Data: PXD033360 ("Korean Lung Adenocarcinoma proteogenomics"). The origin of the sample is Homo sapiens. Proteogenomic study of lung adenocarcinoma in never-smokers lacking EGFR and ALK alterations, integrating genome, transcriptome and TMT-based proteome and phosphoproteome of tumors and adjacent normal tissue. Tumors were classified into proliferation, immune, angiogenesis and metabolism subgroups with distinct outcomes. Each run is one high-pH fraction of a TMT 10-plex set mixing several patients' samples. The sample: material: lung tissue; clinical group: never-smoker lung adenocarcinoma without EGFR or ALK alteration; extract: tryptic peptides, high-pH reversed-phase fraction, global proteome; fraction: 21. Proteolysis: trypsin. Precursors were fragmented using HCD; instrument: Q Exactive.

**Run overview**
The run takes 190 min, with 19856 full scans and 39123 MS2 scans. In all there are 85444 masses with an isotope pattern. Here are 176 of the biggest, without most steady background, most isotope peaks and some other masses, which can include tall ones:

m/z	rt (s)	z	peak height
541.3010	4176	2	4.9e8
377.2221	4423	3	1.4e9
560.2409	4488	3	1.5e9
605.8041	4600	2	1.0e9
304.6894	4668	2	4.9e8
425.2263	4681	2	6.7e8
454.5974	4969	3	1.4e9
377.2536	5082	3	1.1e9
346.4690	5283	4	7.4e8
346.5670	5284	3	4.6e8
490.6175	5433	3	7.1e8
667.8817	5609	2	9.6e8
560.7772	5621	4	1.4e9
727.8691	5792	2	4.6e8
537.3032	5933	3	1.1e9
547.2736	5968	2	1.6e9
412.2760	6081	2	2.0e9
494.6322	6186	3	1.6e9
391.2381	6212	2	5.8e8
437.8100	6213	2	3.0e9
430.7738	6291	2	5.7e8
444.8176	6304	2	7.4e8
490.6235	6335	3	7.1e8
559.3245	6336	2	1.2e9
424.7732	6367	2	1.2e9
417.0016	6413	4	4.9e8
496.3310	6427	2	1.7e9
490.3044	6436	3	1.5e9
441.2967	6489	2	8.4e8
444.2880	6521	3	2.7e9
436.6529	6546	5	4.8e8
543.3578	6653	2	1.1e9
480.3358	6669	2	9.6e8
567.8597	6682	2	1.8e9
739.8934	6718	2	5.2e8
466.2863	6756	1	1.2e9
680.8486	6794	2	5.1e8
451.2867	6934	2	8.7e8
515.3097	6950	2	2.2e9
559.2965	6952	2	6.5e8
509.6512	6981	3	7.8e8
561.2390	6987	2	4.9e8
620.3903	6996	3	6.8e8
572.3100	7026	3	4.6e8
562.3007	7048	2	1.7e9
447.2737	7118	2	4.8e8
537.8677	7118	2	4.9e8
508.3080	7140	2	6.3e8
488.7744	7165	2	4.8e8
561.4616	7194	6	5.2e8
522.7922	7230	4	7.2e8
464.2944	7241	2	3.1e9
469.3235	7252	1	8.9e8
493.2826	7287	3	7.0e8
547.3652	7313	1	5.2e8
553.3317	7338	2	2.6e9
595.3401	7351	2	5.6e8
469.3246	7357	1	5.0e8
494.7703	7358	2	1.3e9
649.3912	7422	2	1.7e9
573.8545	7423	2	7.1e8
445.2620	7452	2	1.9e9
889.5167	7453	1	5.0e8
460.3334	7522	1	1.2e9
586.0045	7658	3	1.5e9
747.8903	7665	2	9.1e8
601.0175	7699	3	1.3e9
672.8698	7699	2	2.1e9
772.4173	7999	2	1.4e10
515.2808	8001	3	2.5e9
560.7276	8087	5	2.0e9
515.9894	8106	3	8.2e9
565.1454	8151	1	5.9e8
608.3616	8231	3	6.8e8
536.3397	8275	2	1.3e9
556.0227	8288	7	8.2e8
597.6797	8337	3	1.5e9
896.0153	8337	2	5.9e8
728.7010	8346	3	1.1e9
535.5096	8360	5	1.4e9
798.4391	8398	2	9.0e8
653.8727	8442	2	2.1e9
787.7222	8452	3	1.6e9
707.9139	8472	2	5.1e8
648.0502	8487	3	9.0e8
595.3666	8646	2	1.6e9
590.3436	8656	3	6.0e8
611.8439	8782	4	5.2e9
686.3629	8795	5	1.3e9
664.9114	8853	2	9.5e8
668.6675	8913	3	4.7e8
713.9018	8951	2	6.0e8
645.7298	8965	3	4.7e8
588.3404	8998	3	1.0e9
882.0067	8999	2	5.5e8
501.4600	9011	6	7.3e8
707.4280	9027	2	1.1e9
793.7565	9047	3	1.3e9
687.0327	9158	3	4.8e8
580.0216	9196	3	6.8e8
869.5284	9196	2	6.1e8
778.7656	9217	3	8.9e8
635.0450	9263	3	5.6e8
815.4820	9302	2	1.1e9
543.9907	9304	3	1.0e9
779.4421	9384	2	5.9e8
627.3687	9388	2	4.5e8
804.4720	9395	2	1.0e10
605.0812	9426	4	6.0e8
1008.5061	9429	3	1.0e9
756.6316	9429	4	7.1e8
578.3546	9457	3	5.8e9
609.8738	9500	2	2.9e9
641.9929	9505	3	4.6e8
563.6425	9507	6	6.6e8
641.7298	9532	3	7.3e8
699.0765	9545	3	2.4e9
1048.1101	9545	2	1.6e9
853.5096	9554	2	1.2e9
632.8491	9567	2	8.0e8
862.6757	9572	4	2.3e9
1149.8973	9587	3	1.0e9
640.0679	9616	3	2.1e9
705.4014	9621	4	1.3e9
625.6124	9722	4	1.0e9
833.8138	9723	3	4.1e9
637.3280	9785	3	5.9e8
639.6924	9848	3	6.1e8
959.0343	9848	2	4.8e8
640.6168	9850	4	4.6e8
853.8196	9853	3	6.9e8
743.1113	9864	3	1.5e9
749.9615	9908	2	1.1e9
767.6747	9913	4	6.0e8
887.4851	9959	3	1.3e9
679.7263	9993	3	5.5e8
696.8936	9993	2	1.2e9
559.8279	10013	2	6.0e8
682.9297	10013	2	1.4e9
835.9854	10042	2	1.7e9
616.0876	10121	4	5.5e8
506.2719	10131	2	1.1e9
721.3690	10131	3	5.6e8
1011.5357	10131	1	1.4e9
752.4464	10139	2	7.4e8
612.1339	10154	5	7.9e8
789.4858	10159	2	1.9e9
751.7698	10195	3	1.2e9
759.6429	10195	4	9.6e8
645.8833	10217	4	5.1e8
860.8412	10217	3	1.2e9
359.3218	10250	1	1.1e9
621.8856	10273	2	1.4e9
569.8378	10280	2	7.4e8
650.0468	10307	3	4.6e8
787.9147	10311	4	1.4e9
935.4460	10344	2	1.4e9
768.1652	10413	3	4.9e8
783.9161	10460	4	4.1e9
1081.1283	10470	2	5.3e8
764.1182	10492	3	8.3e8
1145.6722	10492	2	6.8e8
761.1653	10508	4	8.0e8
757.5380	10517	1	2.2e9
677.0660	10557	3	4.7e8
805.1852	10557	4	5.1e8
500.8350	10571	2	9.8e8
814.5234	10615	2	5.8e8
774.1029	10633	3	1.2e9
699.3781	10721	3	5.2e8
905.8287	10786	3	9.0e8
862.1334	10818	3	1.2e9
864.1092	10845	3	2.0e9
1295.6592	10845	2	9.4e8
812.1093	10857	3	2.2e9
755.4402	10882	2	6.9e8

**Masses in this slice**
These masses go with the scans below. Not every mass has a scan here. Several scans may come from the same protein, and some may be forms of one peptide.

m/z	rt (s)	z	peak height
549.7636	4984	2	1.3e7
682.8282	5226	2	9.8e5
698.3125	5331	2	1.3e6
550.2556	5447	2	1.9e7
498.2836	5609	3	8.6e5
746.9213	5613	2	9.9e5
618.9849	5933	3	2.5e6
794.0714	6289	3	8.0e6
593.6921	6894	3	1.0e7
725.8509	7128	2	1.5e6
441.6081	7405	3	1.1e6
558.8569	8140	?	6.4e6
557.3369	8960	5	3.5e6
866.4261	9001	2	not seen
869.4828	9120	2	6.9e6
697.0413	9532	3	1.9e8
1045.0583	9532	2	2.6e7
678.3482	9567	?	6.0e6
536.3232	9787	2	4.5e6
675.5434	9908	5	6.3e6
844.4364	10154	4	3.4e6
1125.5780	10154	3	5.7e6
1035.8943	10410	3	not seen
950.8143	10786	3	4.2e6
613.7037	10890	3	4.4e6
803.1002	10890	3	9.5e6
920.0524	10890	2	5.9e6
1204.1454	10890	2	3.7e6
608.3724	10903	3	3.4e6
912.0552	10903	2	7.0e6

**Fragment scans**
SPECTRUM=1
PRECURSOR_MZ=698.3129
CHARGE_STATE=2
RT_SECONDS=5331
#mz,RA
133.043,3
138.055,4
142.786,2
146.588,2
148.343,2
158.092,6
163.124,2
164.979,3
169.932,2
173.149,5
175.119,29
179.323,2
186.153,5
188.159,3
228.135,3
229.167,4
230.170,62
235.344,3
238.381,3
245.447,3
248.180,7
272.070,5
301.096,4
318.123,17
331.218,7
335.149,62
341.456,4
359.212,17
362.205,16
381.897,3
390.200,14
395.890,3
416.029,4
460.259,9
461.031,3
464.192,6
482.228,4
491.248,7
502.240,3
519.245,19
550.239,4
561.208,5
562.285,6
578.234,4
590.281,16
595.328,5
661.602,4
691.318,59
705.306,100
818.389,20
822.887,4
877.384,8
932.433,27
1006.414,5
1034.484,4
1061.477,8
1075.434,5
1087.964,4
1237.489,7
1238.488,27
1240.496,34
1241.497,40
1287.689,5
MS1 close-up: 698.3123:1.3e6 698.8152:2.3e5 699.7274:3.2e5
Sequence: [TMT6plex]-C[Carbamidomethyl]EADINEC[Carbamidomethyl]R [confident]
From: Neurogenic locus notch homolog protein 3 (NOTCH3, Q9UM47)
Assignments:
m/z 133.043: Imm-C(cam)
m/z 158.092: y1-NH3
m/z 175.119: y1
m/z 228.135: internal IN
m/z 230.170: cleaved tag
m/z 318.123: y2-NH3
m/z 335.149: y2
m/z 362.205: a1
m/z 390.200: b1
m/z 464.192: y3
m/z 491.248: a2
m/z 519.245: b2
m/z 561.208: y4-NH3
m/z 562.285: a3
m/z 578.234: y4
m/z 590.281: b3
m/z 691.318: y5
m/z 705.306: b4
m/z 818.389: b5
m/z 877.384: y7
m/z 932.433: b6
m/z 1061.477: b7

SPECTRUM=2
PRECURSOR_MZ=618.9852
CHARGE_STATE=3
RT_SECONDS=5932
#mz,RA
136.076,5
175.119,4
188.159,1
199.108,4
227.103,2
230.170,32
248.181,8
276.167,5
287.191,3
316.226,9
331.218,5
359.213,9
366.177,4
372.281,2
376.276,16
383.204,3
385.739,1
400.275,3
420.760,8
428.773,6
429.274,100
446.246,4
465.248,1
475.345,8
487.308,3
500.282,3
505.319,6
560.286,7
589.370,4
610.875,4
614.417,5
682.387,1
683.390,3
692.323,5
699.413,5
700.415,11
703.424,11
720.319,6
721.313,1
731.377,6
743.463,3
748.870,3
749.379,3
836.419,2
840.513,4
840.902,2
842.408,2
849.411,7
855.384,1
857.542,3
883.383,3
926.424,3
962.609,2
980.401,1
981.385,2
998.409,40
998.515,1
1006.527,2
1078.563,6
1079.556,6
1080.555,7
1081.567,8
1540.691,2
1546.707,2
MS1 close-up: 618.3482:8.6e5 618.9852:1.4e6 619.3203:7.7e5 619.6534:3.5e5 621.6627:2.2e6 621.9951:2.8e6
Sequence: [TMT6plex]-ESNC[Carbamidomethyl]YDPERVK[TMT6plex] [confident]
From: Clathrin heavy chain 1 (CLTC, Q00610)
Assignments:
m/z 136.076: Imm-Y
m/z 199.108: internal PE-CO
m/z 227.103: internal PE
m/z 230.170: cleaved tag
m/z 316.226: y3++
m/z 331.218: a1
m/z 359.213: b1
m/z 376.276: y1
m/z 383.204: internal PER
m/z 420.760: y5-NH3++
m/z 429.274: y5++
m/z 446.246: b2
m/z 475.345: y2
m/z 560.286: b3
m/z 614.417: y3-NH3
m/z 692.323: a4
m/z 720.319: b4
m/z 743.463: y4-NH3
m/z 748.870: y10++
m/z 749.379: y10++ iso1
m/z 840.513: y5-NH3
m/z 855.384: a5
m/z 857.542: y5
m/z 883.383: b5
m/z 980.401: b6-H2O
m/z 981.385: b6-NH3
m/z 998.409: b6

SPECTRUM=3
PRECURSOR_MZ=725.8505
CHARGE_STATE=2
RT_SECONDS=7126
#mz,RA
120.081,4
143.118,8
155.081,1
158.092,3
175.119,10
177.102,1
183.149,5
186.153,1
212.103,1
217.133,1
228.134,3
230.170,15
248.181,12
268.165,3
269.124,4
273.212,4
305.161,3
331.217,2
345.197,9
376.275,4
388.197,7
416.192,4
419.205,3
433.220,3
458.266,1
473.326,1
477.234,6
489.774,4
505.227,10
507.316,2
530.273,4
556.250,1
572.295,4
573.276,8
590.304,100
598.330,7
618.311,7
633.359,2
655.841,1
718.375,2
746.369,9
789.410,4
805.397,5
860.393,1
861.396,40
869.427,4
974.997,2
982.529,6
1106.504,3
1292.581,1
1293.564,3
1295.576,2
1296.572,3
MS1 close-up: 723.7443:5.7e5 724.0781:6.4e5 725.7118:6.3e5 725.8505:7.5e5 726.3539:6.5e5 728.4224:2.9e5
Sequence: [TMT6plex]-DC[Carbamidomethyl]LQDPGGGFR [confident]
From: Neurogenic locus notch homolog protein 3 (NOTCH3, Q9UM47)
Assignments:
m/z 120.081: Imm-F
m/z 155.081: internal PG
m/z 158.092: y1-NH3
m/z 175.119: y1
m/z 212.103: internal PGG
m/z 230.170: cleaved tag
m/z 269.124: internal PGGG
m/z 305.161: y2-NH3
m/z 345.197: b1
m/z 416.192: internal PGGGF
m/z 419.205: y4-NH3
m/z 477.234: a2
m/z 505.227: b2
m/z 573.276: y6-NH3
m/z 590.304: y6
m/z 618.311: b3
m/z 718.375: a4
m/z 746.369: b4
m/z 861.396: b5
m/z 1106.504: y10

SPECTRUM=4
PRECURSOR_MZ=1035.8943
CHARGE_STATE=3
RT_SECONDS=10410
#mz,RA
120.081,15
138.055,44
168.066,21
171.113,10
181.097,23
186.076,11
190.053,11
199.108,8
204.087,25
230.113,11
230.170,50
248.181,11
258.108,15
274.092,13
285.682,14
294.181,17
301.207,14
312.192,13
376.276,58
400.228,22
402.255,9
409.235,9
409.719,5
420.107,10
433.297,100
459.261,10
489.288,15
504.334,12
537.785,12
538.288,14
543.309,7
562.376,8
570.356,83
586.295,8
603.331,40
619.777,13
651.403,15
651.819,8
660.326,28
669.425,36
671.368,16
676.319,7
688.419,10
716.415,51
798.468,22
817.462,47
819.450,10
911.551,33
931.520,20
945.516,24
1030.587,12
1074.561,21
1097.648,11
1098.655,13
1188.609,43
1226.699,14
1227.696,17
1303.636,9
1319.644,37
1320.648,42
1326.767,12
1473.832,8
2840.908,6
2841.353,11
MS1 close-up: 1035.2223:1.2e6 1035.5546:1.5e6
Sequence: [TMT6plex]-ATSNLTQENMPTLFVESVLEVHGK[TMT6plex] selected as M+3 [confident]
From: Cullin-2 (CUL2, Q13617)
Assignments:
m/z 120.081: Imm-F
m/z 171.113: internal PT-CO
m/z 181.097: internal PT-H2O
m/z 199.108: internal PT
m/z 230.113: internal TQ
m/z 230.170: cleaved tag
m/z 258.108: internal QE
m/z 285.682: y3++
m/z 294.181: internal PTL-H2O
m/z 301.207: b1
m/z 312.192: internal PTL
m/z 376.276: y1
m/z 402.255: b2
m/z 433.297: y2
m/z 459.261: internal PTLF
m/z 489.288: b3
m/z 570.356: y3
m/z 603.331: b4
m/z 669.425: y4
m/z 688.419: a5
m/z 716.415: b5
m/z 798.468: y5
m/z 817.462: b6
m/z 911.551: y6
m/z 945.516: b7
m/z 1074.561: b8
m/z 1097.648: y8
m/z 1098.655: y8 iso1
m/z 1188.609: b9
m/z 1226.699: y9
m/z 1227.696: y9 iso1
m/z 1319.644: b10
m/z 1320.648: b10 iso1

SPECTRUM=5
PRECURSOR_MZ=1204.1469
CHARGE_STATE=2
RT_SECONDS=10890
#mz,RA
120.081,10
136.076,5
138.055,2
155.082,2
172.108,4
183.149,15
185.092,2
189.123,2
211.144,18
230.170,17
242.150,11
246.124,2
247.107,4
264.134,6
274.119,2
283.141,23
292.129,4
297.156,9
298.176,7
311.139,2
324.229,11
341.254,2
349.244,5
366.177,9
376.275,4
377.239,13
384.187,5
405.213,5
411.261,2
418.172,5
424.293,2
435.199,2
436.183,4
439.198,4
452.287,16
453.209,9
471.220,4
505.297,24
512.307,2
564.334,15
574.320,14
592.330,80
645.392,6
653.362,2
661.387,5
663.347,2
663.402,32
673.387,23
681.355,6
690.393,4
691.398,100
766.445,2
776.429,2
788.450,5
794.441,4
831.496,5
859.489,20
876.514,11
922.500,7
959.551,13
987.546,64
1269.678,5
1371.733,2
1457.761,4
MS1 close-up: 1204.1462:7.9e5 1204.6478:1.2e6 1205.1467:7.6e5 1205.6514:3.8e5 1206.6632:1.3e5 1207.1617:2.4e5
Sequence: [TMT6plex]-FQSVPAQPGQTSPLLQYFGI [confident]
From: Clathrin heavy chain 1 (CLTC, Q00610)
Assignments:
m/z 120.081: Imm-F
m/z 136.076: Imm-Y
m/z 155.082: internal PG
m/z 183.149: internal PL-CO
m/z 185.092: internal SP
m/z 189.123: y2
m/z 211.144: internal PL
m/z 230.170: cleaved tag
m/z 242.150: internal LQ
m/z 264.134: internal QY-CO
m/z 283.141: internal QPG
m/z 292.129: internal QY
m/z 297.156: internal PAQ
m/z 298.176: internal SPL
m/z 311.139: internal YF
m/z 324.229: internal PLL
m/z 349.244: a1
m/z 377.239: b1
m/z 384.187: internal PGQT
m/z 405.213: internal LQY
m/z 411.261: internal SPLL
m/z 439.198: internal QYF
m/z 452.287: internal PLLQ
m/z 471.220: internal PGQTS
m/z 505.297: b2
m/z 564.334: a3
m/z 574.320: b3-H2O
m/z 592.330: b3
m/z 663.402: a4
m/z 673.387: b4-H2O
m/z 691.398: b4
m/z 788.450: b5
m/z 831.496: a6
m/z 859.489: b6
m/z 959.551: a7
m/z 987.546: b7
m/z 1269.678: b10
m/z 1457.761: b12

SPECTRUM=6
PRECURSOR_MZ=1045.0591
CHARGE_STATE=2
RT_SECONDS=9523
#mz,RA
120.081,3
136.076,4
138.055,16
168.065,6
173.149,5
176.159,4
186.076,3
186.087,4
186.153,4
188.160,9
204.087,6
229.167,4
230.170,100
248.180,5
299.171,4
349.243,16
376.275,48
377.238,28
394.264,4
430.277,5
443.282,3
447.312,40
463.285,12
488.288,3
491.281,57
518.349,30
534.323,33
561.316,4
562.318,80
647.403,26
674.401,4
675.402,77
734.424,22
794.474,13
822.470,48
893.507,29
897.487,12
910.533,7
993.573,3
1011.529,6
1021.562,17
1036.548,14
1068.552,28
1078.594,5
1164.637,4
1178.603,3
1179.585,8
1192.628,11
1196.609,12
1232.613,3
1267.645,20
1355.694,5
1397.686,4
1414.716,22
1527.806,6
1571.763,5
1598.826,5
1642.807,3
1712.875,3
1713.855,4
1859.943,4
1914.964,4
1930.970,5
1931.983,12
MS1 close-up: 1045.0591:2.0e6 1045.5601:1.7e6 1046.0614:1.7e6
Sequence: [TMT6plex]-FNALFAQGNYSEAAK[TMT6plex] [confident]
From: Clathrin heavy chain 1 (CLTC, Q00610)
Assignments:
m/z 120.081: Imm-F
m/z 136.076: Imm-Y
m/z 186.087: internal NA
m/z 230.170: cleaved tag
m/z 299.171: internal NAL
m/z 349.243: a1
m/z 376.275: y1
m/z 377.238: b1
m/z 447.312: y2
m/z 463.285: a2
m/z 491.281: b2
m/z 518.349: y3
m/z 534.323: a3
m/z 562.318: b3
m/z 647.403: a4
m/z 675.402: b4
m/z 734.424: y5
m/z 794.474: a5
m/z 822.470: b5
m/z 893.507: b6
m/z 897.487: y6
m/z 993.573: a7
m/z 1011.529: y7
m/z 1021.562: b7
m/z 1036.548: prec-NH3++
m/z 1068.552: y8
m/z 1078.594: b8
m/z 1164.637: a9
m/z 1178.603: y9-H2O
m/z 1179.585: y9-NH3
m/z 1192.628: b9
m/z 1196.609: y9
m/z 1267.645: y10
m/z 1355.694: b10
m/z 1397.686: y11-NH3
m/z 1414.716: y11
m/z 1527.806: y12
m/z 1571.763: b12
m/z 1598.826: y13
m/z 1642.807: b13
m/z 1712.875: y14
m/z 1713.855: b14

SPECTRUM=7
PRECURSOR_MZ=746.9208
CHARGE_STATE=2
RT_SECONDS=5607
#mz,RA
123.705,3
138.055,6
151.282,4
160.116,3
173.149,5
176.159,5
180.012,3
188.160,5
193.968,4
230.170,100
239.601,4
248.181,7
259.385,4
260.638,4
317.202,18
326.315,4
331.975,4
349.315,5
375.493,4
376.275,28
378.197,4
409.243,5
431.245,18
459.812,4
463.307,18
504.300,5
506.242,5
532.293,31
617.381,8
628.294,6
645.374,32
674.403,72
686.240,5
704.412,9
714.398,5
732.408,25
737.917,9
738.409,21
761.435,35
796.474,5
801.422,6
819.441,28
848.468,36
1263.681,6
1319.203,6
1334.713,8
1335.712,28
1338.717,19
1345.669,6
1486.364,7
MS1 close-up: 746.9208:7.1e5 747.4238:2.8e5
Sequence: [TMT6plex]-SNTLSSPNSK[TMT6plex] [confident]
From: Tumor necrosis factor ligand superfamily member 10 (TNFSF10, P50591)
Assignments:
m/z 230.170: cleaved tag
m/z 317.202: b1
m/z 376.275: y1
m/z 431.245: b2
m/z 463.307: y2
m/z 504.300: a3
m/z 532.293: b3
m/z 617.381: a4
m/z 645.374: b4
m/z 674.403: y4
m/z 704.412: a5
m/z 714.398: b5-H2O
m/z 732.408: b5
m/z 737.917: prec-H2O++
m/z 738.409: prec-NH3++
m/z 761.435: y5
m/z 801.422: b6-H2O
m/z 819.441: b6
m/z 848.468: y6

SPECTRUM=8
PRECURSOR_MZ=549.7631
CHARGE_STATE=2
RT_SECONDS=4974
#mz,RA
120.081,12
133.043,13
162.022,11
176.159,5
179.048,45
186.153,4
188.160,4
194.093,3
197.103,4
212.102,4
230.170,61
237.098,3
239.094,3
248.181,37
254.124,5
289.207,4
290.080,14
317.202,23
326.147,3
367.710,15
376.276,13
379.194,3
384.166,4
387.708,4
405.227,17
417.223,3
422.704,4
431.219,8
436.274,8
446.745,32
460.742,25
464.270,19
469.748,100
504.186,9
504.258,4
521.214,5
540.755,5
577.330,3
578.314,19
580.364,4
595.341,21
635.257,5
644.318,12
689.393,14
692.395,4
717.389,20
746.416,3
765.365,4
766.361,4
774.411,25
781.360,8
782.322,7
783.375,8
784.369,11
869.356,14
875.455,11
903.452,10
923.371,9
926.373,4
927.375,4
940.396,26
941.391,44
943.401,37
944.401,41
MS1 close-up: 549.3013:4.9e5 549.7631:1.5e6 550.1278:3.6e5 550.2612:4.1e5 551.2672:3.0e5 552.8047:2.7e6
Sequence: [TMT6plex]-SFNRGEC[Carbamidomethyl] [confident]
From: Immunoglobulin kappa constant (IGKC, P01834) (or a close relative)
Assignments:
m/z 120.081: Imm-F
m/z 133.043: Imm-C(cam)
m/z 179.048: y1
m/z 230.170: cleaved tag
m/z 289.207: a1
m/z 290.080: y2-H2O
m/z 317.202: b1
m/z 367.710: b4++
m/z 387.708: b5-NH3++
m/z 436.274: a2
m/z 460.742: b6++
m/z 464.270: b2
m/z 504.186: y4-NH3
m/z 521.214: y4
m/z 540.755: prec-H2O++
m/z 578.314: b3
m/z 635.257: y5
m/z 717.389: b4-NH3
m/z 774.411: b5-NH3
m/z 782.322: y6
m/z 903.452: b6-NH3

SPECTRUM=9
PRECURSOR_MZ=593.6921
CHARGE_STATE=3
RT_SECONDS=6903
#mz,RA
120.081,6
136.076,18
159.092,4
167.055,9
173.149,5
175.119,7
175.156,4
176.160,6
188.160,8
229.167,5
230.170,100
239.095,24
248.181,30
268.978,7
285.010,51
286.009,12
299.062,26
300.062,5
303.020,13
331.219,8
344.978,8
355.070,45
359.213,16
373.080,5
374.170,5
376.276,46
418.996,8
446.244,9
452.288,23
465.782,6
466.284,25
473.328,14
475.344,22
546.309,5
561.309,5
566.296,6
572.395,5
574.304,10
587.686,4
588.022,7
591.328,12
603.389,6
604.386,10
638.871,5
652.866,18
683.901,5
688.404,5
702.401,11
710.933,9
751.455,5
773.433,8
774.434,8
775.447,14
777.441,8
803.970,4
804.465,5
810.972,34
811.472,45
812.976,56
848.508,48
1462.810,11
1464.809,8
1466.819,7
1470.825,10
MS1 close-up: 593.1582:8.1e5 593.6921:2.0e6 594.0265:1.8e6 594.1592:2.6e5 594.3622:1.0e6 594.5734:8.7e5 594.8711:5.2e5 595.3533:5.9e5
Sequence: [TMT6plex]-ESQK[TMT6plex]PFEVK[TMT6plex] [confident]
From: Isoform 2 of NADH dehydrogenase [ubiquinone] flavoprotein 3, mitochondrial (NDUFV3, P56181-2)
Assignments:
m/z 120.081: Imm-F
m/z 230.170: cleaved tag
m/z 331.219: a1
m/z 359.213: b1
m/z 374.170: internal PFE
m/z 376.276: y1
m/z 446.244: b2
m/z 466.284: b4++
m/z 475.344: y2
m/z 546.309: a3
m/z 574.304: b3
m/z 587.686: prec-H2O+++
m/z 588.022: prec-NH3+++
m/z 603.389: y6++
m/z 604.386: y3
m/z 652.866: b7++
m/z 702.401: b8++
m/z 710.933: y8++
m/z 751.455: y4
m/z 848.508: y5

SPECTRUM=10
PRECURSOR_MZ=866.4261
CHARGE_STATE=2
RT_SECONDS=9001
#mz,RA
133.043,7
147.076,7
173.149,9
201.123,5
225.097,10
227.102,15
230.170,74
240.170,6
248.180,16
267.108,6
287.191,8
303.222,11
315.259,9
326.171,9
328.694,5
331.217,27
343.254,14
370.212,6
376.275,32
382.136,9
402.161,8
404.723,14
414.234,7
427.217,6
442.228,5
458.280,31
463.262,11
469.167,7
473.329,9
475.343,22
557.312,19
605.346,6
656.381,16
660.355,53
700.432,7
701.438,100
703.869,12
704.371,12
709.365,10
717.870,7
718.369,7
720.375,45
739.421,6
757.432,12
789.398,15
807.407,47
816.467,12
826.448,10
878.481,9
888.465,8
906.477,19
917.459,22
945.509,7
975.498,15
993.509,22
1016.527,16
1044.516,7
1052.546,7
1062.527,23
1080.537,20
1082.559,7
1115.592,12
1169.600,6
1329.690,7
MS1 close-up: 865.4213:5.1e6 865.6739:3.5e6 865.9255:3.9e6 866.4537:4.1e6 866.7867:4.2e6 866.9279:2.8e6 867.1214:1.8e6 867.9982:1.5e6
Sequence: [TMT6plex]-IDFDSVSSIM[Oxidation]ASSQ [probable]
From: Eukaryotic translation initiation factor 3 subunit K (EIF3K, Q9UBQ5)
Assignments:
m/z 147.076: y1
m/z 230.170: cleaved tag
m/z 315.259: a1
m/z 343.254: b1
m/z 458.280: b2
m/z 605.346: b3
m/z 720.375: b4
m/z 789.398: b5-H2O
m/z 807.407: b5
m/z 878.481: a6
m/z 888.465: b6-H2O
m/z 906.477: b6
m/z 975.498: b7-H2O
m/z 993.509: b7
m/z 1052.546: a8
m/z 1062.527: b8-H2O
m/z 1080.537: b8
Looks chimeric with: [TMT6plex]-TPEVTC[Carbamidomethyl]VVVDVSHEDPEVK[TMT6plex], 3+, precursor 866.46. Ions: y1 376.275, y2 475.343, b3 557.312, b4 656.381, y4 701.438, b5 757.432, y5 816.467, b6 917.459, y6 945.509, b7 1016.527, y7 1082.559, b8 1115.592, y8 1169.600, b10 1329.690

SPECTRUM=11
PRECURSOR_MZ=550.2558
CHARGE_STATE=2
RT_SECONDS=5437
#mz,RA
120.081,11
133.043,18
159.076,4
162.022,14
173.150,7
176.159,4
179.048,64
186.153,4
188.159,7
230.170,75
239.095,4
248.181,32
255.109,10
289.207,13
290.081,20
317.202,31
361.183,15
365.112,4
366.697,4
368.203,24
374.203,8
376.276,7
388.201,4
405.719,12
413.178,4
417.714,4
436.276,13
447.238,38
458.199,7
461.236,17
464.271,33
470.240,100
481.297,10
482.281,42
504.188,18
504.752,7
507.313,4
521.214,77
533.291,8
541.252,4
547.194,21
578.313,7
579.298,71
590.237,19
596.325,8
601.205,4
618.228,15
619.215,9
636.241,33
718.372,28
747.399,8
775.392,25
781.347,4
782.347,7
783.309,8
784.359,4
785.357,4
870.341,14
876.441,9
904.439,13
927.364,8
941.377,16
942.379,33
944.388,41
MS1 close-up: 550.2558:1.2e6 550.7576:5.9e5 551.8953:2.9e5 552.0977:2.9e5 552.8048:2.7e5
Against scan 8, the neutral mass is about 0.99 Da heavier. Shared peaks include scan 8's b1, b2, y1 and y4. Moved by the same mass, divided by the ion's charge: that scan's b3 to 579.298, b4++ to 368.203, b6++ to 461.236, y5 to 636.241, y6 to 783.309.
Sequence: [TMT6plex]-SFN[Deamidated]RGEC[Carbamidomethyl] [confident]
From: Immunoglobulin kappa constant (IGKC, P01834) (or a close relative)
Assignments:
m/z 120.081: Imm-F
m/z 133.043: Imm-C(cam)
m/z 179.048: y1
m/z 230.170: cleaved tag
m/z 289.207: a1
m/z 290.081: y2-H2O
m/z 317.202: b1
m/z 365.112: y3
m/z 368.203: b4++
m/z 388.201: b5-NH3++
m/z 436.276: a2
m/z 458.199: internal N[Deamidated]RGE
m/z 461.236: b6++
m/z 464.271: b2
m/z 504.188: y4-NH3
m/z 521.214: y4
m/z 541.252: prec-H2O++
m/z 579.298: b3
m/z 618.228: y5-H2O
m/z 619.215: y5-NH3
m/z 636.241: y5
m/z 718.372: b4-NH3
m/z 775.392: b5-NH3
m/z 783.309: y6
m/z 904.439: b6-NH3

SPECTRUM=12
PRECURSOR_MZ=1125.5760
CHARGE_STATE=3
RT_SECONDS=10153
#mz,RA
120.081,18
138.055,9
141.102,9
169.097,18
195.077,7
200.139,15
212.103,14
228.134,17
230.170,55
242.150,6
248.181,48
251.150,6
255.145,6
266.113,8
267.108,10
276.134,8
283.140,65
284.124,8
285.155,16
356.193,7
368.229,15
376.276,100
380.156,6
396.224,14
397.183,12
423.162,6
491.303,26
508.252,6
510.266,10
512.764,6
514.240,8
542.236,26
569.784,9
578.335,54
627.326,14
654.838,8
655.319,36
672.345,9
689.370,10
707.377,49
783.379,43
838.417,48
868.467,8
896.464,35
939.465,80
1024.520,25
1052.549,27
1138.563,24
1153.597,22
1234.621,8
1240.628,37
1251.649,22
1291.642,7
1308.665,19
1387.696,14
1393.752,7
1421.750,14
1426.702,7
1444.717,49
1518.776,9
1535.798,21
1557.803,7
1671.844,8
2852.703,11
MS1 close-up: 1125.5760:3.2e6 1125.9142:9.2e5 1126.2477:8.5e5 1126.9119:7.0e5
Sequence: FQEHLQLQNLGINPANIGFSTLTMESDK[TMT6plex] [confident]
From: Clathrin heavy chain 1 (CLTC, Q00610)
Assignments:
m/z 120.081: Imm-F
m/z 141.102: internal PA-CO
m/z 169.097: internal PA
m/z 200.139: internal NL-CO
m/z 212.103: internal NP
m/z 228.134: internal NL
m/z 230.170: cleaved tag
m/z 242.150: internal LQ
m/z 251.150: internal HL
m/z 267.108: internal EH
m/z 276.134: b2
m/z 283.140: internal NPA
m/z 285.155: internal NLG
m/z 356.193: internal LQN
m/z 376.276: y1
m/z 396.224: internal INPA
m/z 397.183: internal NPAN
m/z 491.303: y2
m/z 508.252: internal QEHL
m/z 512.764: b8++
m/z 514.240: a4
m/z 542.236: b4
m/z 569.784: b9++
m/z 578.335: y3
m/z 627.326: a5
m/z 654.838: b11++
m/z 655.319: b5
m/z 689.370: y4-H2O
m/z 707.377: y4
m/z 783.379: b6
m/z 838.417: y5
m/z 868.467: a7
m/z 896.464: b7
m/z 939.465: y6
m/z 1024.520: b8
m/z 1052.549: y7
m/z 1138.563: b9
m/z 1153.597: y8
m/z 1234.621: b10-NH3
m/z 1240.628: y9
m/z 1251.649: b10
m/z 1291.642: b11-NH3
m/z 1308.665: b11
m/z 1387.696: y10
m/z 1393.752: a12
m/z 1421.750: b12
m/z 1426.702: y11-H2O
m/z 1444.717: y11
m/z 1518.776: b13-NH3
m/z 1535.798: b13
m/z 1557.803: y12
m/z 1671.844: y13

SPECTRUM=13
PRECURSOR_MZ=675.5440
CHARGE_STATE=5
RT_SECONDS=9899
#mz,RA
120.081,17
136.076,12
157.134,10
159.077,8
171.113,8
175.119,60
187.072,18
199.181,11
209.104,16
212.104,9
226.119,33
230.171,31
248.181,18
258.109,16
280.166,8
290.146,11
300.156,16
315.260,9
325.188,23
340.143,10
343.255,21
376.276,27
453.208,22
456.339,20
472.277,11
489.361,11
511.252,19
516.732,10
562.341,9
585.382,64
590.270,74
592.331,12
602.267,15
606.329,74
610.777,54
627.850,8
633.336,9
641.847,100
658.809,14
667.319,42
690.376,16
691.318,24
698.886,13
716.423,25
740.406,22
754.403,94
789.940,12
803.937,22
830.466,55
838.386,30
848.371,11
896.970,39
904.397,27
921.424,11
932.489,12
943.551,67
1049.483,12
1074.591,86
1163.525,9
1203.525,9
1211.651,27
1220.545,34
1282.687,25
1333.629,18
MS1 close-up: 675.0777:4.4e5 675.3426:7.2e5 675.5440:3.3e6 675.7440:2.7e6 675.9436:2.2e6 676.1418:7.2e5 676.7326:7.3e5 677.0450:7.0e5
Sequence: [TMT6plex]-LLEMNLMHAPQVADAILGNQM[Oxidation]FTHYDR [probable]
From: Clathrin heavy chain 1 (CLTC, Q00610)
Assignments:
m/z 120.081: Imm-F
m/z 136.076: Imm-Y
m/z 159.077: internal AD-CO
m/z 171.113: internal VA
m/z 175.119: y1
m/z 187.072: internal AD
m/z 209.104: internal HA
m/z 226.119: internal PQ
m/z 230.171: cleaved tag
m/z 258.109: internal ADA
m/z 290.146: y2
m/z 300.156: internal DAI
m/z 315.260: a1
m/z 325.188: internal PQV
m/z 340.143: internal MHA
m/z 343.255: b1
m/z 453.208: y3
m/z 456.339: b2
m/z 511.252: internal PQVAD
m/z 585.382: b3
m/z 590.270: y4
m/z 606.329: b8++
m/z 633.336: b9-NH3++
m/z 641.847: b9++
m/z 690.376: b10++
m/z 691.318: y5
m/z 716.423: b4
m/z 754.403: b11++
m/z 803.937: b12++
m/z 830.466: b5
m/z 838.386: y6
m/z 896.970: b14++
m/z 921.424: y7-CH4SO
m/z 932.489: b15++
m/z 943.551: b6
m/z 1049.483: y8-CH4SO
m/z 1074.591: b7
m/z 1163.525: y9-CH4SO
m/z 1211.651: b8
m/z 1220.545: y10-CH4SO
m/z 1282.687: b9
m/z 1333.629: y11-CH4SO

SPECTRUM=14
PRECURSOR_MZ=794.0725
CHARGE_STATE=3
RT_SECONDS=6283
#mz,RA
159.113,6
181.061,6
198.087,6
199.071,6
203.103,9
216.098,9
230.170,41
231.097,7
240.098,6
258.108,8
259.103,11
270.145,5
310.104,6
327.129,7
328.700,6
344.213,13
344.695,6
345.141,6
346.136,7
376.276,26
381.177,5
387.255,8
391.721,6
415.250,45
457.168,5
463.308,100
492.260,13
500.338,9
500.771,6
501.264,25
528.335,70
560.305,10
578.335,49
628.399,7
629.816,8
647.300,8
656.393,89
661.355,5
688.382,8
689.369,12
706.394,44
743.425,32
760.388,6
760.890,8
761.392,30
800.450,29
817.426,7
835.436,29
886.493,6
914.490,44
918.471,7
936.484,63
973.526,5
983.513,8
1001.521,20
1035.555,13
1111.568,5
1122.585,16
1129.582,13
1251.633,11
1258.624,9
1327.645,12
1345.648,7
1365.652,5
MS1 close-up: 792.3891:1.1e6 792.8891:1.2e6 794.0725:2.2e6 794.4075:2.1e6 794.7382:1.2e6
Sequence: [TMT6plex]-NALQSGNSQESVTEQDSK[TMT6plex] [confident]
From: Immunoglobulin kappa constant (IGKC, P01834) (or a close relative)
Assignments:
m/z 198.087: internal QS-H2O
m/z 203.103: internal TE-CO
m/z 216.098: internal QS
m/z 230.170: cleaved tag
m/z 231.097: internal TE
m/z 240.098: internal QE-H2O
m/z 258.108: internal QE
m/z 259.103: internal SGN
m/z 327.129: internal SQE-H2O
m/z 344.213: b1
m/z 344.695: y4-H2O++
m/z 345.141: internal SQE
m/z 346.136: internal SGNS
m/z 376.276: y1
m/z 387.255: a2
m/z 415.250: b2
m/z 463.308: y2
m/z 500.338: a3
m/z 528.335: b3
m/z 578.335: y3
m/z 628.399: a4
m/z 656.393: b4
m/z 688.382: y4-H2O
m/z 689.369: y4-NH3
m/z 706.394: y4
m/z 743.425: b5
m/z 800.450: b6
m/z 817.426: y5-H2O
m/z 835.436: y5
m/z 886.493: a7
m/z 914.490: b7
m/z 918.471: y6-H2O
m/z 936.484: y6
m/z 973.526: a8
m/z 983.513: b8-H2O
m/z 1001.521: b8
m/z 1035.555: y7
m/z 1111.568: b9-H2O
m/z 1122.585: y8
m/z 1129.582: b9
m/z 1251.633: y9
m/z 1258.624: b10
m/z 1327.645: b11-H2O
m/z 1345.648: b11

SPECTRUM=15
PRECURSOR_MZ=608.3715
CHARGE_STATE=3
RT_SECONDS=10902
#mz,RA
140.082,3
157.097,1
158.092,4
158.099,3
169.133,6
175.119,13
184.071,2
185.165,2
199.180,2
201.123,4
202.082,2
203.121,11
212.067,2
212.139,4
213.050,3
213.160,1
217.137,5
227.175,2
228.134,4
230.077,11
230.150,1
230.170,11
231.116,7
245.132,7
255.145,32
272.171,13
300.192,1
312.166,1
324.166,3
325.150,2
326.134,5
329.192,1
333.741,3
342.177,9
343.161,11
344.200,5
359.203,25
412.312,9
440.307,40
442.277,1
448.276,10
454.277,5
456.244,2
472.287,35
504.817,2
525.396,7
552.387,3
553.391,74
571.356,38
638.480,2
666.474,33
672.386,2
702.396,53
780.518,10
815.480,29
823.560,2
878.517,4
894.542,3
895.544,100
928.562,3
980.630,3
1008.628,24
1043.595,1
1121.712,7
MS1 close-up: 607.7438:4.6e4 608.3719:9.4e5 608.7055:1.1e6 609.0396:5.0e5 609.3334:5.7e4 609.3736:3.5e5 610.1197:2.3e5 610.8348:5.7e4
Sequence: [TMT6plex]-PLLLNDLLMVLSPR [confident]
From: Clathrin heavy chain 1 (CLTC, Q00610)
Assignments:
m/z 158.092: y1-NH3
m/z 175.119: y1
m/z 185.165: internal VL-CO
m/z 199.180: internal LL-CO
m/z 201.123: internal LS
m/z 202.082: internal ND-CO
m/z 203.121: internal MV-CO
m/z 213.160: internal VL
m/z 217.137: internal LM-CO
m/z 227.175: internal LL
m/z 228.134: y4-NH3++
m/z 230.077: internal ND
m/z 230.170: cleaved tag
m/z 231.116: internal MV
m/z 245.132: internal LM
m/z 255.145: y2-NH3
m/z 272.171: y2
m/z 300.192: internal VLS
m/z 342.177: y3-NH3
m/z 343.161: internal LND
m/z 344.200: internal LMV
m/z 359.203: y3
m/z 412.312: a2
m/z 440.307: b2
m/z 454.277: y4-H2O
m/z 456.244: internal LLND
m/z 472.287: y4
m/z 525.396: a3
m/z 553.391: b3
m/z 571.356: y5
m/z 638.480: a4
m/z 666.474: b4
m/z 702.396: y6
m/z 780.518: b5
m/z 815.480: y7
m/z 878.517: b6-NH3
m/z 895.544: b6
m/z 928.562: y8
m/z 980.630: a7
m/z 1008.628: b7
m/z 1043.595: y9
m/z 1121.712: b8

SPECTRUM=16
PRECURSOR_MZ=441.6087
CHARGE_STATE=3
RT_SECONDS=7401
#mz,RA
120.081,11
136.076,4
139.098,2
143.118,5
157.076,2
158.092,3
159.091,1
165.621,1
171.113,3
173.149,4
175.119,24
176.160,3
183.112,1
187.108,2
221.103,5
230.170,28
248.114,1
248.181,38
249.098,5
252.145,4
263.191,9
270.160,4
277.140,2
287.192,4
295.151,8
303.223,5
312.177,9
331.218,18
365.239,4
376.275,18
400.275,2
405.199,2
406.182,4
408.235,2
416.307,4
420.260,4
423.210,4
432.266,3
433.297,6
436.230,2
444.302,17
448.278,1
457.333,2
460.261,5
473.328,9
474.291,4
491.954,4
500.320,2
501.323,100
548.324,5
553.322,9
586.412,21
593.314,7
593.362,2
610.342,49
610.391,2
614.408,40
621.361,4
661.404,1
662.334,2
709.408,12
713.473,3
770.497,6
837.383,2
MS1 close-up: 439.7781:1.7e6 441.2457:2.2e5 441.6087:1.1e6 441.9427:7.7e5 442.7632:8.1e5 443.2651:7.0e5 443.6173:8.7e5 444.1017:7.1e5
Sequence: [TMT6plex]-TLGLVGLQHR [confident]
From: Amidophosphoribosyltransferase (PPAT, Q06203)
Assignments:
m/z 143.118: internal LG-CO
m/z 158.092: y1-NH3
m/z 171.113: internal LG
m/z 175.119: y1
m/z 230.170: cleaved tag
m/z 295.151: y2-NH3
m/z 303.223: a1
m/z 312.177: y2
m/z 331.218: b1
m/z 416.307: a2
m/z 423.210: y3-NH3
m/z 436.230: internal GLQH
m/z 444.302: b2
m/z 473.328: a3
m/z 501.323: b3
m/z 553.322: y4
m/z 586.412: a4
m/z 593.314: y5-NH3
m/z 610.342: y5
m/z 614.408: b4
m/z 709.408: y6
m/z 713.473: b5
m/z 770.497: b6

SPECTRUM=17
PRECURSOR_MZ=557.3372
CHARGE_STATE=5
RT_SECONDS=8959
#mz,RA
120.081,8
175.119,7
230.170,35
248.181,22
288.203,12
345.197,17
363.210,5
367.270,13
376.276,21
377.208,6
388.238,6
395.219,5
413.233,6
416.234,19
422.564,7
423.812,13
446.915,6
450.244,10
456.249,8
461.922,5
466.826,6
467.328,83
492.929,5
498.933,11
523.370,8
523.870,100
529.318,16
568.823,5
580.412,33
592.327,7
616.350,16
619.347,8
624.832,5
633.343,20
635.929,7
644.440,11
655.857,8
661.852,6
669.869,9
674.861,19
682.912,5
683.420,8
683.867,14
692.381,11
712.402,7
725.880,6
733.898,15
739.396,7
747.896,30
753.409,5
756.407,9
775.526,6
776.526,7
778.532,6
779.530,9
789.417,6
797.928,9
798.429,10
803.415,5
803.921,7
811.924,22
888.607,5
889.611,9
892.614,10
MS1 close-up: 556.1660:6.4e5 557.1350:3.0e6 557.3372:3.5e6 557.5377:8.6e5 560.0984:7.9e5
Sequence: [TMT6plex]-DALSHLRNETQQIISLK[TMT6plex]K[TMT6plex] selected as M+1 [confident]
From: RUN and FYVE domain-containing protein 2 (RUFY2, Q8WXA3)
Assignments:
m/z 230.170: cleaved tag
m/z 345.197: b1
m/z 367.270: y2++
m/z 376.276: y1
m/z 377.208: b5++
m/z 388.238: a2
m/z 416.234: b2
m/z 422.564: b9+++
m/z 423.812: y3++
m/z 456.249: b10+++
m/z 467.328: y4++
m/z 498.933: b11+++
m/z 523.870: y5++
m/z 529.318: b3
m/z 568.823: b8++
m/z 580.412: y6++
m/z 616.350: b4
m/z 624.832: b9-NH3++
m/z 633.343: b9++
m/z 635.929: y7-NH3++
m/z 644.440: y7++
m/z 674.861: b10-H2O++
m/z 683.867: b10++
m/z 747.896: b11++
m/z 753.409: b5
m/z 803.415: b12-NH3++
m/z 803.921: b12-NH3++ iso1
m/z 811.924: b12++

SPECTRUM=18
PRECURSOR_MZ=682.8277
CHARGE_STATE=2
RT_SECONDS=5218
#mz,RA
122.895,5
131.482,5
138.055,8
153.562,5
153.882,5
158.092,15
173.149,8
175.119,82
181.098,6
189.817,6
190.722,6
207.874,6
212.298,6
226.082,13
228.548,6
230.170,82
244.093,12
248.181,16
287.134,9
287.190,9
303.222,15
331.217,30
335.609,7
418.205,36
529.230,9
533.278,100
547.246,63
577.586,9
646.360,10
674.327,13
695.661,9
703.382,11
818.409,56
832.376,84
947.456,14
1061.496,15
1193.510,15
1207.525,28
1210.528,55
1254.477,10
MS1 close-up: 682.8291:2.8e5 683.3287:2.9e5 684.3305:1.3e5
Sequence: [TMT6plex]-TSDLGDENER [confident]
From: Serine hydrolase RBBP9 (RBBP9, O75884)
Assignments:
m/z 158.092: y1-NH3
m/z 175.119: y1
m/z 226.082: internal EN-H2O
m/z 230.170: cleaved tag
m/z 244.093: internal EN
m/z 287.134: y2-NH3
m/z 303.222: a1
m/z 331.217: b1
m/z 418.205: y3
m/z 529.230: y4-H2O
m/z 533.278: b3
m/z 547.246: y4
m/z 646.360: b4
m/z 703.382: b5
m/z 818.409: b6
m/z 832.376: y7
m/z 947.456: b7
m/z 1061.496: b8

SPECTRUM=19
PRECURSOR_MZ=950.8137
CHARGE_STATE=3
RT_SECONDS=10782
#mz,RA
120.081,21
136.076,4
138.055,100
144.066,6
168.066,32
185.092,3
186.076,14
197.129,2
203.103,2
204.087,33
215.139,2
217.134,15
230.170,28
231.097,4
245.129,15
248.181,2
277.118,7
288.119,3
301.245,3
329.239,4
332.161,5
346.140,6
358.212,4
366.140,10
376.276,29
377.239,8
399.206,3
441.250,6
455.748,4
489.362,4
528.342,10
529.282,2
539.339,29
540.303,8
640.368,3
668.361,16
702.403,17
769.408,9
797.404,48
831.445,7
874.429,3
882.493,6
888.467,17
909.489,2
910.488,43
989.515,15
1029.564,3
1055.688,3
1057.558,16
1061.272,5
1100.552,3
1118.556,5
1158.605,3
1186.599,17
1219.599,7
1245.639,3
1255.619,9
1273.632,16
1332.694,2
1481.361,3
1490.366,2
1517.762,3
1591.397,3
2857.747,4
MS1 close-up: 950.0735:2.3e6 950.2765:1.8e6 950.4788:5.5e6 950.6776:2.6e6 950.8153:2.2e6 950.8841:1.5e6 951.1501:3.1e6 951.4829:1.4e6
Sequence: [TMT6plex]-FYQEIFESPFLTETGEYYK[TMT6plex] selected as M+1 [confident]
From: Cullin-2 (CUL2, Q13617)
Assignments:
m/z 120.081: Imm-F
m/z 136.076: Imm-Y
m/z 185.092: internal SP
m/z 197.129: internal LT-H2O
m/z 203.103: internal TE-CO
m/z 215.139: internal LT
m/z 217.134: internal PF-CO
m/z 230.170: cleaved tag
m/z 231.097: internal TE
m/z 245.129: internal PF
m/z 277.118: internal FE
m/z 288.119: internal ETG
m/z 332.161: internal SPF
m/z 358.212: internal PFL
m/z 376.276: y1
m/z 377.239: b1
m/z 539.339: y2
m/z 540.303: b2
m/z 640.368: a3
m/z 668.361: b3
m/z 702.403: y3
m/z 769.408: a4
m/z 797.404: b4
m/z 831.445: y4
m/z 882.493: a5
m/z 888.467: y5
m/z 910.488: b5
m/z 989.515: y6
m/z 1029.564: a6
m/z 1057.558: b6
m/z 1100.552: y7-H2O
m/z 1118.556: y7
m/z 1158.605: a7
m/z 1186.599: b7
m/z 1219.599: y8
m/z 1245.639: a8
m/z 1255.619: b8-H2O
m/z 1273.632: b8
m/z 1332.694: y9
m/z 1517.762: b10

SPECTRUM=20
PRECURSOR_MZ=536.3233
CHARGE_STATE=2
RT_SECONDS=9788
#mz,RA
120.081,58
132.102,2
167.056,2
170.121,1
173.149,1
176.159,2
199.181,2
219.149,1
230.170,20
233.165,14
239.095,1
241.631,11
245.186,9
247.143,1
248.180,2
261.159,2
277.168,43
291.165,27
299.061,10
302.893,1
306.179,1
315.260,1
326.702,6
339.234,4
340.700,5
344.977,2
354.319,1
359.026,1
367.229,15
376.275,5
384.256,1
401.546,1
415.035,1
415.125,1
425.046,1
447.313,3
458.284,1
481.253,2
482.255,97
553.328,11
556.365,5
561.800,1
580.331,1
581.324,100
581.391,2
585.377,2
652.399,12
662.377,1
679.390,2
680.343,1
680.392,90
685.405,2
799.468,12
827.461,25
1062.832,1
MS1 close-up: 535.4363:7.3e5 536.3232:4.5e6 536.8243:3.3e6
Sequence: [TMT6plex]-HDVVFLI [probable]; alternatively [TMT6plex]-HDVVFLL [unlikely]
From: Clathrin heavy chain 1 (CLTC, Q00610) (or a close relative)
Assignments under the best match:
m/z 120.081: Imm-F
m/z 132.102: y1
m/z 219.149: internal VF-CO
m/z 230.170: cleaved tag
m/z 233.165: internal FL-CO
m/z 245.186: y2
m/z 247.143: internal VF
m/z 261.159: internal FL
m/z 339.234: a1
m/z 340.700: b4++
m/z 367.229: b1
m/z 482.255: b2
m/z 553.328: a3
m/z 581.324: b3
m/z 652.399: a4
m/z 662.377: b4-H2O
m/z 680.392: b4
m/z 799.468: a5
m/z 827.461: b5

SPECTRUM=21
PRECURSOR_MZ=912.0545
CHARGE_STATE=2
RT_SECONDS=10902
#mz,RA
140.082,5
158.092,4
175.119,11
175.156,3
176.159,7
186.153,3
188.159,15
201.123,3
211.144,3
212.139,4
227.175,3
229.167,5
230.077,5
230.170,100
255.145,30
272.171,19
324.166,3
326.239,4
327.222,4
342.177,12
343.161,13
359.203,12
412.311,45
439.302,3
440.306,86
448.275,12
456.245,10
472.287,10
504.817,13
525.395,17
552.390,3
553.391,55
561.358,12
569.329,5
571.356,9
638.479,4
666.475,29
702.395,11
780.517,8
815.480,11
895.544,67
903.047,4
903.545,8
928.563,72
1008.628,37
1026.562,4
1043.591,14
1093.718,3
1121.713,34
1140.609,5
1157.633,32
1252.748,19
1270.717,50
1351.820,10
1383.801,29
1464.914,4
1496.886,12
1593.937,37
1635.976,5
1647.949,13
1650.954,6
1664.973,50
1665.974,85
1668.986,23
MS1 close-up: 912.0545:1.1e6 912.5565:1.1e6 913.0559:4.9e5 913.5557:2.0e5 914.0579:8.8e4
Same neutral mass as scan 15, at another charge and at about the same time. Shared peaks include scan 15's y2, y3, y4, y5, y6, y7, y8 and y9.
Sequence: [TMT6plex]-PLLLNDLLMVLSPR [confident]
From: Clathrin heavy chain 1 (CLTC, Q00610)
Assignments:
m/z 158.092: y1-NH3
m/z 175.119: y1
m/z 201.123: internal LS
m/z 227.175: internal LL
m/z 230.077: internal ND
m/z 230.170: cleaved tag
m/z 255.145: y2-NH3
m/z 272.171: y2
m/z 327.222: b1
m/z 342.177: y3-NH3
m/z 343.161: internal LND
m/z 359.203: y3
m/z 412.311: a2
m/z 440.306: b2
m/z 456.245: internal LLND
m/z 472.287: y4
m/z 525.395: a3
m/z 553.391: b3
m/z 571.356: y5
m/z 638.479: a4
m/z 666.475: b4
m/z 702.395: y6
m/z 780.517: b5
m/z 815.480: y7
m/z 895.544: b6
m/z 903.047: prec-H2O++
m/z 903.545: prec-NH3++
m/z 928.563: y8
m/z 1008.628: b7
m/z 1026.562: y9-NH3
m/z 1043.591: y9
m/z 1093.718: a8
m/z 1121.713: b8
m/z 1140.609: y10-NH3
m/z 1157.633: y10
m/z 1252.748: b9
m/z 1270.717: y11
m/z 1351.820: b10
m/z 1383.801: y12
m/z 1464.914: b11
m/z 1496.886: y13

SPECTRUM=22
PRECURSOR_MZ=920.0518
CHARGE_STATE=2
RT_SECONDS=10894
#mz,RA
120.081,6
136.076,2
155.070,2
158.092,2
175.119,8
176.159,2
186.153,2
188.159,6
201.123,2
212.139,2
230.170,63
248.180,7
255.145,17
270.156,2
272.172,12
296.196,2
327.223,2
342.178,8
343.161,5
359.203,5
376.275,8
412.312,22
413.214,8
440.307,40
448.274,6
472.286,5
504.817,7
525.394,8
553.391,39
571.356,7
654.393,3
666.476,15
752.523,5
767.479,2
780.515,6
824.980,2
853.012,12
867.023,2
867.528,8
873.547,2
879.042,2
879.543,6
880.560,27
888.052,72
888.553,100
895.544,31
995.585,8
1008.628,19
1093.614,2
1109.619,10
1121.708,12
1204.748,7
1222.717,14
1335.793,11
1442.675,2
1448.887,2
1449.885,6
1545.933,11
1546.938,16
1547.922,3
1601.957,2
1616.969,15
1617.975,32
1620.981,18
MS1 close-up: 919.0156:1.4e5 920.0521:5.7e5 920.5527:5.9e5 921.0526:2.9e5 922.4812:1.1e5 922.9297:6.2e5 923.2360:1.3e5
Relative to scan 21, this peptide measures about 15.99 Da heavier. Recurring here: that scan's b6, b7, b8, y1, y2, y3, y4 and y5.
Sequence: [TMT6plex]-PLLLNDLLM[Oxidation]VLSPR [confident]
From: Clathrin heavy chain 1 (CLTC, Q00610)
Assignments:
m/z 158.092: y1-NH3
m/z 175.119: y1
m/z 230.170: cleaved tag
m/z 255.145: y2-NH3
m/z 272.172: y2
m/z 327.223: b1
m/z 342.178: y3-NH3
m/z 343.161: internal LND
m/z 359.203: y3
m/z 412.312: a2
m/z 440.307: b2
m/z 472.286: y4
m/z 525.394: a3
m/z 553.391: b3
m/z 571.356: y5
m/z 654.393: y6-CH4SO
m/z 666.476: b4
m/z 752.523: a5
m/z 767.479: y7-CH4SO
m/z 780.515: b5
m/z 880.560: y8-CH4SO
m/z 888.052: prec-CH4SO++
m/z 888.553: prec-CH4SO++ iso1
m/z 895.544: b6
m/z 995.585: y9-CH4SO
m/z 1008.628: b7
m/z 1121.708: b8
m/z 1204.748: b9-CH4SO
m/z 1222.717: y11-CH4SO
m/z 1335.793: y12-CH4SO
m/z 1448.887: y13-CH4SO

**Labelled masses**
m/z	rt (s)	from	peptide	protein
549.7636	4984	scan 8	[TMT6plex]-SFNRGEC[Carbamidomethyl]	IGKC (or a close relative)
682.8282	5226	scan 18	[TMT6plex]-TSDLGDENER	RBBP9
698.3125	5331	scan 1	[TMT6plex]-C[Carbamidomethyl]EADINEC[Carbamidomethyl]R	NOTCH3
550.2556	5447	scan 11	[TMT6plex]-SFN[Deamidated]RGEC[Carbamidomethyl]	IGKC (or a close relative)
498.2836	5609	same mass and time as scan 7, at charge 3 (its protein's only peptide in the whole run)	[TMT6plex]-SNTLSSPNSK[TMT6plex]	TNFSF10 (rests on one peptide)
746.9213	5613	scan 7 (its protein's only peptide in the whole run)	[TMT6plex]-SNTLSSPNSK[TMT6plex]	TNFSF10 (rests on one peptide)
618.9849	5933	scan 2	[TMT6plex]-ESNC[Carbamidomethyl]YDPERVK[TMT6plex]	CLTC
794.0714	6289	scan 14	[TMT6plex]-NALQSGNSQESVTEQDSK[TMT6plex]	IGKC (or a close relative)
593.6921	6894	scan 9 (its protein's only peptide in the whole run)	[TMT6plex]-ESQK[TMT6plex]PFEVK[TMT6plex]	NDUFV3 (rests on one peptide)
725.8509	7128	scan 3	[TMT6plex]-DC[Carbamidomethyl]LQDPGGGFR	NOTCH3
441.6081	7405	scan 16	[TMT6plex]-TLGLVGLQHR	PPAT
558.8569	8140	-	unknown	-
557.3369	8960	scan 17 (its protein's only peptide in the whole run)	[TMT6plex]-DALSHLRNETQQIISLK[TMT6plex]K[TMT6plex] selected as M+1	RUFY2 (rests on one peptide)
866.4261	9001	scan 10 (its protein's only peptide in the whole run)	[TMT6plex]-IDFDSVSSIM[Oxidation]ASSQ	EIF3K (rests on one peptide)
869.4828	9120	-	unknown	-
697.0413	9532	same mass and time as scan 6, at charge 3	[TMT6plex]-FNALFAQGNYSEAAK[TMT6plex]	CLTC
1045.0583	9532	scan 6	[TMT6plex]-FNALFAQGNYSEAAK[TMT6plex]	CLTC
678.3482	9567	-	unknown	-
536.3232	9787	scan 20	[TMT6plex]-HDVVFLI	CLTC (or a close relative)
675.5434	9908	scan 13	[TMT6plex]-LLEMNLMHAPQVADAILGNQM[Oxidation]FTHYDR	CLTC
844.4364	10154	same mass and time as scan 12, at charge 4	FQEHLQLQNLGINPANIGFSTLTMESDK[TMT6plex]	CLTC
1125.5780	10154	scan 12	FQEHLQLQNLGINPANIGFSTLTMESDK[TMT6plex]	CLTC
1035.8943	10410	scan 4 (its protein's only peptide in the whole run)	[TMT6plex]-ATSNLTQENMPTLFVESVLEVHGK[TMT6plex] selected as M+3	CUL2 (rests on one peptide)
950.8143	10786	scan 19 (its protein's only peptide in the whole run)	[TMT6plex]-FYQEIFESPFLTETGEYYK[TMT6plex] selected as M+1	CUL2 (rests on one peptide)
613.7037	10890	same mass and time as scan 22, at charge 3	[TMT6plex]-PLLLNDLLM[Oxidation]VLSPR	CLTC
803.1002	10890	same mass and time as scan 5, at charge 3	[TMT6plex]-FQSVPAQPGQTSPLLQYFGI	CLTC
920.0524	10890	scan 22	[TMT6plex]-PLLLNDLLM[Oxidation]VLSPR	CLTC
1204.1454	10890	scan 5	[TMT6plex]-FQSVPAQPGQTSPLLQYFGI	CLTC
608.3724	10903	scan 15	[TMT6plex]-PLLLNDLLMVLSPR	CLTC
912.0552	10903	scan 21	[TMT6plex]-PLLLNDLLMVLSPR	CLTC

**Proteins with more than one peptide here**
- Scans 1 and 3: 2 peptides of Neurogenic locus notch homolog protein 3 (NOTCH3, Q9UM47). These scans cover residues 1202-1210 and 1221-1231 of its 2321 residues.
- Scans 2, 5, 6, 12, 13, 15, 20, 21 and 22: 7 peptides of Clathrin heavy chain 1 (CLTC, Q00610). These scans cover residues 9-36, 270-276, 368-382, 401-420, 584-610, 750-760 and 1416-1429 of its 1675 residues. 1 of the peptides could also come from a close relative.
- Scans 4 and 19: 2 peptides of Cullin-2 (CUL2, Q13617). These scans cover residues 202-220 and 326-349 of its 745 residues.
- Scans 8, 11 and 14: 2 peptides of Immunoglobulin kappa constant (IGKC, P01834). These scans cover residues 45-62 and 101-107 of its 107 residues. Each could also come from a close relative.